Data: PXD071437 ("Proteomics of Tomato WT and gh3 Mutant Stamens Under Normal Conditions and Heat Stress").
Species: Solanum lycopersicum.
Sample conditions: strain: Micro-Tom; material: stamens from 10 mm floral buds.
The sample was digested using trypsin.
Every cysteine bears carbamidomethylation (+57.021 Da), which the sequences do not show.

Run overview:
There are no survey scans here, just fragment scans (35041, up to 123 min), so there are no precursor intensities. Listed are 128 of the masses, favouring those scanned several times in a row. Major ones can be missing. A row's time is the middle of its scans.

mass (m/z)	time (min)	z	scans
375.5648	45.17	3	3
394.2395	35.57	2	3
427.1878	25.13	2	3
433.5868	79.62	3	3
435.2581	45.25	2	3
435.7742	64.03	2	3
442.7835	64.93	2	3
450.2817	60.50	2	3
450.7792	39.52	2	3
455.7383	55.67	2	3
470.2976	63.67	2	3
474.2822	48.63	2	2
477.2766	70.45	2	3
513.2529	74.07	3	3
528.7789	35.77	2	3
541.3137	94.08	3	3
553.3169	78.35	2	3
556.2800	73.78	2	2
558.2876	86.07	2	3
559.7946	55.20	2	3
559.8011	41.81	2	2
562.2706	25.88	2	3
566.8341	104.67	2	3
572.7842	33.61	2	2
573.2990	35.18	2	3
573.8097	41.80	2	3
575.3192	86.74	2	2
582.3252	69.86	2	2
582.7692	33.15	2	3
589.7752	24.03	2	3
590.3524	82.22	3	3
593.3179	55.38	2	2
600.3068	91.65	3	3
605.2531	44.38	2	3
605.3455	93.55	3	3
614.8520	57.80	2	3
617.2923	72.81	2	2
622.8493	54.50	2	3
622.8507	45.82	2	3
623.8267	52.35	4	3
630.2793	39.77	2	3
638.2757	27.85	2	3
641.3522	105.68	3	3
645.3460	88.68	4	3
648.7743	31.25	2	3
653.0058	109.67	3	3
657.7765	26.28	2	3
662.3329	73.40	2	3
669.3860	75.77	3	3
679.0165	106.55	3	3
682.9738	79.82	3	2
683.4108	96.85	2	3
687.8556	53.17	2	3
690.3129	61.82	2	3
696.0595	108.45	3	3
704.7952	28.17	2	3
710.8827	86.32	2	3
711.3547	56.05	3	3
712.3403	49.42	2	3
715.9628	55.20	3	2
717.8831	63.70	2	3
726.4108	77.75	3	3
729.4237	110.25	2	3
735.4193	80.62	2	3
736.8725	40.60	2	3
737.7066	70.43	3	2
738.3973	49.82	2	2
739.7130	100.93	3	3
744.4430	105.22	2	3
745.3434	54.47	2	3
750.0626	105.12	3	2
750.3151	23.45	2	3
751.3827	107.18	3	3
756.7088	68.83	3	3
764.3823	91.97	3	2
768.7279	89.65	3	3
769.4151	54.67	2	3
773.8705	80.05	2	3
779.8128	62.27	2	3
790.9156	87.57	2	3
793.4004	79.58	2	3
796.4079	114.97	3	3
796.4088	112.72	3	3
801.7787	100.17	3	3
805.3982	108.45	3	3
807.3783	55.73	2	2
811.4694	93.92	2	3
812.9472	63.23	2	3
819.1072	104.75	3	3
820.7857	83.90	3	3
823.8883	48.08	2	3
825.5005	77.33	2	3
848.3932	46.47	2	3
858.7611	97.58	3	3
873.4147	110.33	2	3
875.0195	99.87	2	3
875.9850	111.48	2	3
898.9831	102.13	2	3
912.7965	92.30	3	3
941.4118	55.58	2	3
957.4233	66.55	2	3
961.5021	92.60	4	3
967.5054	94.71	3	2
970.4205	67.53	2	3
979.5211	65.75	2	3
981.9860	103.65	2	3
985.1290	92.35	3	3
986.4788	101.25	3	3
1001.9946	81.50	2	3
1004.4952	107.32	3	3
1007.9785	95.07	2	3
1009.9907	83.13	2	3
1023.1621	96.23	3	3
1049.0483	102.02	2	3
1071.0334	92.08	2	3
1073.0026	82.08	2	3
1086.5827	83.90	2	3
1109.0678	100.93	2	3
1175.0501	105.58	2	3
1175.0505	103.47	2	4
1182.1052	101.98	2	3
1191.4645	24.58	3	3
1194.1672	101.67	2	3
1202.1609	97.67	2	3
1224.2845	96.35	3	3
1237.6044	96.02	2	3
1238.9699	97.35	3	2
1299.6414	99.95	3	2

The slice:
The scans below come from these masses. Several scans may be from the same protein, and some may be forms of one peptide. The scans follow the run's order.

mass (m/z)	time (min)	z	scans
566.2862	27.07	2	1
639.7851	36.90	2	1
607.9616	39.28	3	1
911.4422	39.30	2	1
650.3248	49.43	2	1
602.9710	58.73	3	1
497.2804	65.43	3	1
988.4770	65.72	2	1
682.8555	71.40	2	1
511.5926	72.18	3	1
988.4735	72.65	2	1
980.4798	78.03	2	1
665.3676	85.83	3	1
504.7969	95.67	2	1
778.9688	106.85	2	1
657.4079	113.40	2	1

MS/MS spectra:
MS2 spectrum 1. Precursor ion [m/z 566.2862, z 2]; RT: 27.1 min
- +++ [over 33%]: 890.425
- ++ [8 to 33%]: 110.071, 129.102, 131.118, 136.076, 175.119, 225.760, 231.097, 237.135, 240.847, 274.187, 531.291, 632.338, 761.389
Labelled peaks:
mz,ion
175.119,y1 +R
274.187,y2 +V
531.291,y5 +GAE
632.338,y6 +T
761.389,y7 +E
890.425,y8 +E
231.097,internal-ET
Suggested sequence: IQEETGAEVR (very high)
Source protein: K Homology domain-containing protein (A0A3Q7G9F2)

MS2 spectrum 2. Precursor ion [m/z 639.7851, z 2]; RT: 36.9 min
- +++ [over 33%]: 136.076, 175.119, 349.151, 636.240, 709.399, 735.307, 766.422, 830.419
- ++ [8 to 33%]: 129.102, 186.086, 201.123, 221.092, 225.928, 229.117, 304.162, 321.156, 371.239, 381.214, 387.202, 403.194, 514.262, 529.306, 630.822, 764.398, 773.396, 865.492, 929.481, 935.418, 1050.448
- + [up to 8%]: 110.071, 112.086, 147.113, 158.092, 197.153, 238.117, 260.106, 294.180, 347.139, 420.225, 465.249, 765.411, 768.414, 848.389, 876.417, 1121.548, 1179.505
Labelled peaks:
mz,ion
175.119,y1 +R
304.162,y2 +E
636.240,y5 +GCD
735.307,y6 +V
848.389,y7 +I
935.418,y8 +S
1050.448,y9 +D
1179.505,y10 +E
229.117,b2 +VE
158.092,y1-17
201.123,a2
112.086,imm(R-17)
Suggested sequence: VEDSIVGCDER (very high)
Source protein: K Homology domain-containing protein (A0A3Q7G9F2)
Likely also present: YGQVGPM(ox)GTPVR, 2+, precursor 639.32. Ions: b2 221.092, b3 349.151, y3 371.239, y5 529.306, y7 773.396, y8 830.419, y9 929.481

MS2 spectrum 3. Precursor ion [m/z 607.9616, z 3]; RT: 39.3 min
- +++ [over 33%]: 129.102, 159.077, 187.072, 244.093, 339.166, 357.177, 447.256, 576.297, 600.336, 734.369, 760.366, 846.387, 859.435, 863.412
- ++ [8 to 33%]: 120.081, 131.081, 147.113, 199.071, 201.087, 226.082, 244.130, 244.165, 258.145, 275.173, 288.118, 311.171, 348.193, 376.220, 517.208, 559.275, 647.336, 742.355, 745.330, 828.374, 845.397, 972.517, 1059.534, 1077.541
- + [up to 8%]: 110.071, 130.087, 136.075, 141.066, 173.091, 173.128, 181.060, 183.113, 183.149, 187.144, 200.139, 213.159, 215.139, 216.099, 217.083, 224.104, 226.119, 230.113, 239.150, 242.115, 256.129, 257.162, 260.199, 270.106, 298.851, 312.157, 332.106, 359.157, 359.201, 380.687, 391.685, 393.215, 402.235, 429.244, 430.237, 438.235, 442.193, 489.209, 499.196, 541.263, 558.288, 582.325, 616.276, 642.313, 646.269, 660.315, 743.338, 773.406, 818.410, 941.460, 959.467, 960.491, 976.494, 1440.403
Labelled peaks:
mz,ion
147.113,y1 +K
275.173,y2 +Q
376.220,y3 +T
447.256,y4 +A
576.297,y5 +E
647.336,y6 +A
734.369,y7 +S
863.412,y8 +E
976.494,y9 +I
1077.541,y10 +T
818.410,y15^2
187.072,b2 +DA
288.118,b3 +T
646.269,b6 +DDK
745.330,b7 +V
846.387,b8 +T
959.467,b9 +I
129.102,y1-18
130.087,y1-17
257.162,y2-18
258.145,y2-17
429.244,y4-18
558.288,y5-18
559.275,y5-17
845.397,y8-18
1059.534,y10-18
270.106,b3-18
828.374,b8-18
941.460,b9-18
159.077,a2
173.091,internal-AT
187.144,internal-TI-28
199.071,internal-TD-18
201.087,internal-AE
215.139,internal-TI
217.083,internal-TD
230.113,internal-TQ
244.130,internal-DK
332.106,internal-TDD
359.157,internal-DDK
Suggested sequence: DATDDKVTIESAEATQK (very high)
Source protein: Isocitrate dehydrogenase [NADP] (LOC101268602, A0A3Q7E8I1)

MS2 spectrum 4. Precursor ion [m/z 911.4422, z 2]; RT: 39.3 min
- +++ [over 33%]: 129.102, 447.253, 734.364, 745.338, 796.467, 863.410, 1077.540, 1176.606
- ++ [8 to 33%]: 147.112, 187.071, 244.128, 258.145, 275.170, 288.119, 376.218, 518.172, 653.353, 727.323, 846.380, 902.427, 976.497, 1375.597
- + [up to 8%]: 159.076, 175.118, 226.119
Same neutral mass as scan 3, in a different charge state and at about the same time. Recurring here: scan 3's y1, y2, y3, y4, y7, y8, y9 and y10.
Labelled peaks:
mz,ion
147.112,y1 +K
275.170,y2 +Q
376.218,y3 +T
447.253,y4 +A
734.364,y7 +SAE
863.410,y8 +E
976.497,y9 +I
1077.540,y10 +T
1176.606,y11 +V
187.071,b2 +DA
288.119,b3 +T
518.172,b5 +DD
745.338,b7 +KV
846.380,b8 +T
1375.597,b13
129.102,y1-18
258.145,y2-17
727.323,b7-18
159.076,a2
902.427,precursor-18^2
244.128,internal-DK
Suggested sequence: DATDDKVTIESAEATQK (very high)
Source protein: Isocitrate dehydrogenase [NADP] (LOC101268602, A0A3Q7E8I1)

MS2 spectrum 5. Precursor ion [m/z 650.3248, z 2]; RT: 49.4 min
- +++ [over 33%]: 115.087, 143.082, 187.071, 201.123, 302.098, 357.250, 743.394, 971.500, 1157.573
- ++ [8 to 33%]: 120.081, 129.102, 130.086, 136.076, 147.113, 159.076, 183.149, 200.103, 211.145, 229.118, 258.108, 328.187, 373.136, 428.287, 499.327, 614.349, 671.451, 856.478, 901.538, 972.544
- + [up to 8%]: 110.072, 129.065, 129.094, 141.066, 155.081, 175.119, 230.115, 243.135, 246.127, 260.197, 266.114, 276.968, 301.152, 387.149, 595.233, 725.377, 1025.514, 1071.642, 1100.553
Labelled peaks:
mz,ion
147.113,y1 +K
260.197,y2 +L
357.250,y3 +P
428.287,y4 +A
499.327,y5 +A
614.349,y6 +D
743.394,y7 +E
856.478,y8 +I
971.500,y9 +D
1100.553,y10 +E
1157.573,y11 +G
143.082,b2 +AA
200.103,b3 +G
129.102,y1-18
130.086,y1-17
725.377,y7-18
115.087,a2
129.065,internal-AG
159.076,internal-GE-28
183.149,internal-PL-28
187.071,internal-GE
201.123,internal-DI-28
211.145,internal-PL
229.118,internal-DI
243.135,internal-IE
258.108,internal-AGE
302.098,internal-GED
373.136,internal-AGED
387.149,internal-EDAA
Suggested sequence: AAGEDIEDAAPLK (very high)
Source protein: Major facilitator superfamily (MFS) profile domain-containing protein (A0A3Q7F959)

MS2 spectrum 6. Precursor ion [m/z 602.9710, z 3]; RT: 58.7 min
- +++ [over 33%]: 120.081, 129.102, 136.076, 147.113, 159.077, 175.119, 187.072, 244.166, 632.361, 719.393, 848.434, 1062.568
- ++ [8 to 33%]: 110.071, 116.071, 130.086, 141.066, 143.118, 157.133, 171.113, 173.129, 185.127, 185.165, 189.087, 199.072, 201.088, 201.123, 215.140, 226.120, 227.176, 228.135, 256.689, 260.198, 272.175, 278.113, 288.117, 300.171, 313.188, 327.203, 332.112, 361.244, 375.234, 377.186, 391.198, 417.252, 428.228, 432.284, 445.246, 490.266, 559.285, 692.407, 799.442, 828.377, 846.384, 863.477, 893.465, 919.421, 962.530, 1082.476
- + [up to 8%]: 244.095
Labelled peaks:
mz,ion
147.113,y1 +K
260.198,y2 +L
361.244,y3 +T
432.284,y4 +A
632.361,y6 +AE
719.393,y7 +S
848.434,y8 +E
1062.568,y10 +TI
187.072,b2 +DA
288.117,b3 +T
846.384,b8
129.102,y1-18
130.086,y1-17
828.377,b8-18
159.077,a2
Suggested sequence: DATDDKVTIESAEATLK (very high)
Source protein: a variant or close relative of Isocitrate dehydrogenase [NADP] (LOC101268602, A0A3Q7E8I1)

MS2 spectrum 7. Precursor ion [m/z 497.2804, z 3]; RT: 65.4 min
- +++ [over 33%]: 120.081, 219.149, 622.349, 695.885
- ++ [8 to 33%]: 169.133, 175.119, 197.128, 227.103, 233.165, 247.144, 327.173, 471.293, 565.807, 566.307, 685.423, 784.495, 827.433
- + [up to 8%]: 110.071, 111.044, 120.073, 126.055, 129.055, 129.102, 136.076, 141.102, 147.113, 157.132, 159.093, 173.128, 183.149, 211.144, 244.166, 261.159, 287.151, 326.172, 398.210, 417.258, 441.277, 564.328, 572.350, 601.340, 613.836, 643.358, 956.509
Labelled peaks:
mz,ion
175.119,y1 +R
601.340,y5
827.433,y7 +PE
565.807,y9^2 +FR
622.349,y10^2 +L
695.885,y11^2 +F
247.144,b2 +VF
566.307,b9^2
613.836,y10-17^2
219.149,a2
227.103,internal-PE
233.165,internal-FL-28
261.159,internal-FL
417.258,internal-LFR
564.328,internal-FLFR
120.081,imm(F)
Suggested sequence: VFLFRPEQNAIR (very high)
Source protein: Branched-chain-amino-acid aminotransferase (A0A3Q7G9G9)

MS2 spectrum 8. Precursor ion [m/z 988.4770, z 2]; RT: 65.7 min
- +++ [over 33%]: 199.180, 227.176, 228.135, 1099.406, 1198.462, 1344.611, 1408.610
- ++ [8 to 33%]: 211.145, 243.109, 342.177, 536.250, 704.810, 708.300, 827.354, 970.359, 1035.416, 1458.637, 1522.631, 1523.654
Labelled peaks:
mz,ion
536.250,y4
708.300,y6 +GD
970.359,y8 +M(ox)D
1099.406,y9 +E
1198.462,y10 +V
1408.610,y12 +PI
704.810,y12^2
227.176,b2 +II
1344.611,y12-64
199.180,a2
211.145,internal-PI
228.135,internal-VQ
243.109,internal-QN
342.177,internal-VQN
Suggested sequence: IIVQNPIVEM(ox)DGDEMTR (moderate); or ILVQNPIVEM(ox)DGDEMTR (very low)
Mass alone cannot separate the I and L versions.
Source protein: Isocitrate dehydrogenase [NADP] (LOC101268602, A0A3Q7E8I1)

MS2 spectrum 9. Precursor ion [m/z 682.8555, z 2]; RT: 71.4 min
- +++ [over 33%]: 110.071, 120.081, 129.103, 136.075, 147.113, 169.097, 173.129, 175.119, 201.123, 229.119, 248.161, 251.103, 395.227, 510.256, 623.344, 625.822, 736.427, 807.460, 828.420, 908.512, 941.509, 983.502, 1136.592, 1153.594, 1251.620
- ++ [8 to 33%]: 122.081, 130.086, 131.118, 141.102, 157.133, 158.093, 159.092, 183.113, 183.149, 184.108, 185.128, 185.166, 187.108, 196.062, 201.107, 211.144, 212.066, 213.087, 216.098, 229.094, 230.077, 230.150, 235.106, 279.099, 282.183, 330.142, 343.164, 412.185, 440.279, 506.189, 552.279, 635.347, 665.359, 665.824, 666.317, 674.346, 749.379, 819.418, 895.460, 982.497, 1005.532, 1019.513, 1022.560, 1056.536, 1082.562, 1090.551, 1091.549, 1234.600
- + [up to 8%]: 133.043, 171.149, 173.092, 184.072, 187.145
Labelled peaks:
mz,ion
147.113,y1 +K
248.161,y2 +T
395.227,y3 +F
510.256,y4 +D
623.344,y5 +L
736.427,y6 +L
807.460,y7 +A
908.512,y8 +T
1022.560,y9 +N
1136.592,y10 +N
1251.620,y11 +D
229.119,b2 +LD
343.164,b3 +N
129.103,y1-18
130.086,y1-17
230.150,y2-18
1005.532,y9-17
1234.600,y11-17
201.123,a2
674.346,precursor-17^2
157.133,internal-AL-28
173.092,internal-TA
185.128,internal-AL
216.098,internal-NT
229.094,internal-NN
230.077,internal-DN
330.142,internal-NNT
120.081,imm(F)
Suggested sequence: LDNNTALLDFTK (very high)
Source protein: a variant or close relative of Isocitrate dehydrogenase [NADP] (LOC101268602, A0A3Q7E8I1)

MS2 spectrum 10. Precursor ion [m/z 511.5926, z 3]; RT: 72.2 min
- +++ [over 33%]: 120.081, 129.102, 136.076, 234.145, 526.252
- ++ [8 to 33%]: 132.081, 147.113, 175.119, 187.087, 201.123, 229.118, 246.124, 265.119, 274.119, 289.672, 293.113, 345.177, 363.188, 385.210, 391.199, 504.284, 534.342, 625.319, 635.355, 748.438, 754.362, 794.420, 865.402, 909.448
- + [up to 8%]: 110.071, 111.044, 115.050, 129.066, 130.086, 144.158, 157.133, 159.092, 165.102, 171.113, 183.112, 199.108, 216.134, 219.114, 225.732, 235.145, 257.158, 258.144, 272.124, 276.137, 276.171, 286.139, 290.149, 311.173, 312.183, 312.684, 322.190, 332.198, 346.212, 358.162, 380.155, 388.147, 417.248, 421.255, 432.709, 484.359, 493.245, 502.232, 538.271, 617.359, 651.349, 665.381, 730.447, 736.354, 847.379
Labelled peaks:
mz,ion
147.113,y1 +K
234.145,y2 +S
363.188,y3 +E
526.252,y4 +Y
625.319,y5 +V
754.362,y6 +E
276.171,b2 +FK
391.199,b3 +D
504.284,b4 +I
651.349,b5 +F
129.102,y1-18
130.086,y1-17
216.134,y2-18
345.177,y3-18
736.354,y6-18
865.402,y7-17
432.709,y7-18^2
265.119,internal-YE-28
293.113,internal-YE
120.081,imm(F)
136.076,imm(Y)
Suggested sequence: FKDIFQEVYESK (very high)
Source protein: a variant or close relative of Isocitrate dehydrogenase [NADP] (LOC101268602, A0A3Q7E8I1)
Likely also present: LDEMIVFR, 2+, precursor 511.77. Ions: y1 175.119, b2 229.118, y2 322.190, b3 358.162, y3 421.255, y4 534.342, y5 665.381, y6 794.420, y7 909.448

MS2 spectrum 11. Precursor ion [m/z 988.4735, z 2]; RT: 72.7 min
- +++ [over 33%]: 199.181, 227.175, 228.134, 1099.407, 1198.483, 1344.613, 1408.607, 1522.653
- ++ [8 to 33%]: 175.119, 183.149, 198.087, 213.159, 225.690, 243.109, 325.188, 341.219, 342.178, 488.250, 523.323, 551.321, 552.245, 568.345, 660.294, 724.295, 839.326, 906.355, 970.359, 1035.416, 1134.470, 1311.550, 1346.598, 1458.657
Labelled peaks:
mz,ion
175.119,y1 +R
552.245,y4 +EM(ox)T
724.295,y6 +GD
839.326,y7 +D
970.359,y8 +M
1099.407,y9 +E
1198.483,y10 +V
1311.550,y11 +I
1408.607,y12 +P
1522.653,y13 +N
227.175,b2 +II
568.345,b5 +VQN
488.250,y4-64
660.294,y6-64
1134.470,y10-64
1344.613,y12-64
1458.657,y13-64
551.321,b5-17
199.181,a2
213.159,internal-IV
228.134,internal-VQ
243.109,internal-QN
325.188,internal-NPI
341.219,internal-IVQ
342.178,internal-VQN
Suggested sequence: IIVQNPIVEMDGDEM(ox)TR (moderate); or ILVQNPIVEMDGDEM(ox)TR (very low)
Mass alone cannot separate the I and L versions.
Source protein: Isocitrate dehydrogenase [NADP] (LOC101268602, A0A3Q7E8I1)

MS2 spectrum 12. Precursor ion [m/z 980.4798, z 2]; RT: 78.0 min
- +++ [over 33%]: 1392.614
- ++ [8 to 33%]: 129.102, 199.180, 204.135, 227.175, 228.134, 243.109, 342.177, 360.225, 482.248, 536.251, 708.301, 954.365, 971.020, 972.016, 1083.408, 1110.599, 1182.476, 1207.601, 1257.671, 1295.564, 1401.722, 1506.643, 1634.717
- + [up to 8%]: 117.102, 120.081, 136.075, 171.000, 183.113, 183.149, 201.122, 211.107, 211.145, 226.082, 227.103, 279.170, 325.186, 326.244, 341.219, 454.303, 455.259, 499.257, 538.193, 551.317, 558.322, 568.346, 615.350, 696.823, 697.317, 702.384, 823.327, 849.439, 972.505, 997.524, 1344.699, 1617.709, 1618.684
Labelled peaks:
mz,ion
536.251,y4
708.301,y6 +GD
823.327,y7 +D
954.365,y8 +M
1083.408,y9 +E
1182.476,y10 +V
1295.564,y11 +I
1392.614,y12 +P
1634.717,y14 +QN
227.175,b2 +II
326.244,b3 +V
454.303,b4 +Q
568.346,b5 +N
551.317,b5-17
199.180,a2
183.149,internal-PI-28
211.145,internal-PI
228.134,internal-VQ
243.109,internal-QN
325.186,internal-NPI
341.219,internal-IVQ
342.177,internal-VQN
455.259,internal-IVQN
Suggested sequence: IIVQNPIVEMDGDEMTR (moderate); or ILVQNPIVEMDGDEMTR (very low)
Mass alone cannot separate the I and L versions.
Source protein: Isocitrate dehydrogenase [NADP] (LOC101268602, A0A3Q7E8I1)

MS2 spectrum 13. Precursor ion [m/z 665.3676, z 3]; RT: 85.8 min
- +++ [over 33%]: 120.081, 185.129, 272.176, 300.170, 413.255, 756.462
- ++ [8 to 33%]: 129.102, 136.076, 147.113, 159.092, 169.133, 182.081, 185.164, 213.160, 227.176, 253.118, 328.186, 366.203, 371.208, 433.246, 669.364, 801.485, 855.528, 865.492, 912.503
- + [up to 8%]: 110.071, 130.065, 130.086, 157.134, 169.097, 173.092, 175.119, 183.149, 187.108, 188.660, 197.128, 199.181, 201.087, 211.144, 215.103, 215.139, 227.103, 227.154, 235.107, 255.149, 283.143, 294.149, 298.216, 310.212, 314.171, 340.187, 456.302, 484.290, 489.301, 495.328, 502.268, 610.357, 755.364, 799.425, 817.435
Labelled peaks: no assignments
Suggested sequence: unassigned

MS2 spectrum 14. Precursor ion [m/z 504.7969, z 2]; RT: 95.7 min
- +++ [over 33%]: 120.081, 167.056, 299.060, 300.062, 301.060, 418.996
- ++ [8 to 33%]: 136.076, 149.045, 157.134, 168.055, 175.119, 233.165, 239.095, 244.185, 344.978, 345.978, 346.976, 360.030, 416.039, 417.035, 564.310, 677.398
Labelled peaks:
mz,ion
175.119,y1 +R
564.310,y4 +LFE
677.398,y5 +L
157.134,a2
120.081,imm(F)
Suggested sequence: ALFLLFER (high)
Source protein: K Homology domain-containing protein (A0A3Q7G9F2)

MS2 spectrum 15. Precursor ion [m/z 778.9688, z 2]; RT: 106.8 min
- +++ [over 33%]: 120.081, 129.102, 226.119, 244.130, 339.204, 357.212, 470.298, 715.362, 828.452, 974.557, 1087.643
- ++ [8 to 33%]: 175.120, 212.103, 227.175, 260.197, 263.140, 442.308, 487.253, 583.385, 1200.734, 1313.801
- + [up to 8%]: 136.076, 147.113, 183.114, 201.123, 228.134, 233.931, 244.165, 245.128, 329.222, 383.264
Labelled peaks:
mz,ion
147.113,y1 +K
260.197,y2 +I
974.557,y8
1087.643,y9 +L
1200.734,y10 +I
1313.801,y11 +L
244.130,b2 +DK
357.212,b3 +L
470.298,b4 +I
583.385,b5 +L
129.102,y1-18
226.119,b2-18
339.204,b3-18
329.222,a3
227.175,internal-LI
245.128,internal-PF
487.253,internal-PFLE
715.362,internal-PFLELD
120.081,imm(F)
Suggested sequence: DKLILPFLELDIK (very high)
Source protein: Isocitrate dehydrogenase [NADP] (LOC101268602, A0A3Q7E8I1)

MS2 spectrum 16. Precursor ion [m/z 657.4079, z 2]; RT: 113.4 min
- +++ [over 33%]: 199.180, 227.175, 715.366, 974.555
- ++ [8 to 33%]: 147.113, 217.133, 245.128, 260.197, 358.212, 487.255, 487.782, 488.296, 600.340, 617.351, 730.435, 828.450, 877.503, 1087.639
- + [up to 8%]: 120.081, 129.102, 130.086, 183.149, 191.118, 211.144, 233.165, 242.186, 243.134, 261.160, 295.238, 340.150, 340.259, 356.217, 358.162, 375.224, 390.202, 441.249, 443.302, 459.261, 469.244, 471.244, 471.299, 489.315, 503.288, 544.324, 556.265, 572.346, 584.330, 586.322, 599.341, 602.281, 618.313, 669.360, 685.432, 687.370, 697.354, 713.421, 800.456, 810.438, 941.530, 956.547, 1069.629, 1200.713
Against scan 15, this peptide measures about 243.12 Da lighter. Shared peaks include scan 15's y1, y2, y8, y9 and y10. Moved by the same mass: that scan's b4 to 227.175 (b2 here), b5 to 340.259 (b3 here).
Labelled peaks:
mz,ion
147.113,y1 +K
260.197,y2 +I
375.224,y3 +D
617.351,y5 +EL
730.435,y6 +L
877.503,y7 +F
974.555,y8 +P
487.782,y8^2
1087.639,y9 +L
544.324,y9^2
1200.713,y10 +I
227.175,b2 +LI
340.259,b3 +L
129.102,y1-18
130.086,y1-17
242.186,y2-18
599.341,y5-18
956.547,y8-18
1069.629,y9-18
199.180,a2
183.149,internal-LP-28
211.144,internal-LP
217.133,internal-PF-28
233.165,internal-FL-28
243.134,internal-LE
245.128,internal-PF
261.160,internal-FL
340.150,internal-ELD-18
356.217,internal-LEL
358.162,internal-ELD
358.212,internal-LPF
390.202,internal-FLE
471.244,internal-LELD
471.299,internal-ILPF
487.255,internal-PFLE
503.288,internal-FLEL
600.340,internal-PFLEL
715.366,internal-PFLELD
120.081,imm(F)
Suggested sequence: LILPFLELDIK (very high)
Source protein: Isocitrate dehydrogenase [NADP] (LOC101268602, A0A3Q7E8I1)

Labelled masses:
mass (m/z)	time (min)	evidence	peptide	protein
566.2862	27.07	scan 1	IQEETGAEVR	K Homology domain-containing protein (A0A3Q7G9F2)
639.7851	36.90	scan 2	VEDSIVGCDER	K Homology domain-containing protein (A0A3Q7G9F2)
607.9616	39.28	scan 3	DATDDKVTIESAEATQK	Isocitrate dehydrogenase [NADP] (A0A3Q7E8I1)
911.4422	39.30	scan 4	DATDDKVTIESAEATQK	Isocitrate dehydrogenase [NADP] (A0A3Q7E8I1)
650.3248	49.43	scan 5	AAGEDIEDAAPLK	Major facilitator superfamily (MFS) profile domain-containing protein (A0A3Q7F959)
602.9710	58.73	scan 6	DATDDKVTIESAEATLK	a variant or close relative of Isocitrate dehydrogenase [NADP] (A0A3Q7E8I1)
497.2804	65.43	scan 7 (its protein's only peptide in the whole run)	VFLFRPEQNAIR	Branched-chain-amino-acid aminotransferase (A0A3Q7G9G9) (rests on one peptide)
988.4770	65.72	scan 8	IIVQNPIVEM(ox)DGDEMTR (I or L uncertain)	Isocitrate dehydrogenase [NADP] (A0A3Q7E8I1)
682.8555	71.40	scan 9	LDNNTALLDFTK	a variant or close relative of Isocitrate dehydrogenase [NADP] (A0A3Q7E8I1)
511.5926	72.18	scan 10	FKDIFQEVYESK	a variant or close relative of Isocitrate dehydrogenase [NADP] (A0A3Q7E8I1)
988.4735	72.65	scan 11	IIVQNPIVEMDGDEM(ox)TR (I or L uncertain)	Isocitrate dehydrogenase [NADP] (A0A3Q7E8I1)
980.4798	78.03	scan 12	IIVQNPIVEMDGDEMTR (I or L uncertain)	Isocitrate dehydrogenase [NADP] (A0A3Q7E8I1)
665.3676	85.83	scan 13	unassigned	-
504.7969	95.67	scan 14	ALFLLFER	K Homology domain-containing protein (A0A3Q7G9F2)
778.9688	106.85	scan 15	DKLILPFLELDIK	Isocitrate dehydrogenase [NADP] (A0A3Q7E8I1)
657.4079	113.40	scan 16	LILPFLELDIK	Isocitrate dehydrogenase [NADP] (A0A3Q7E8I1)

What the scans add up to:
- Scans 1, 2 and 14: 3 peptides of K Homology domain-containing protein (A0A3Q7G9F2). These scans cover residues 63-83 and 144-151 of its 671 residues.
- Scans 3, 4, 6, 8, 9, 10, 11, 12, 15 and 16: 7 peptides of Isocitrate dehydrogenase [NADP] (LOC101268602, A0A3Q7E8I1) or of its close relatives.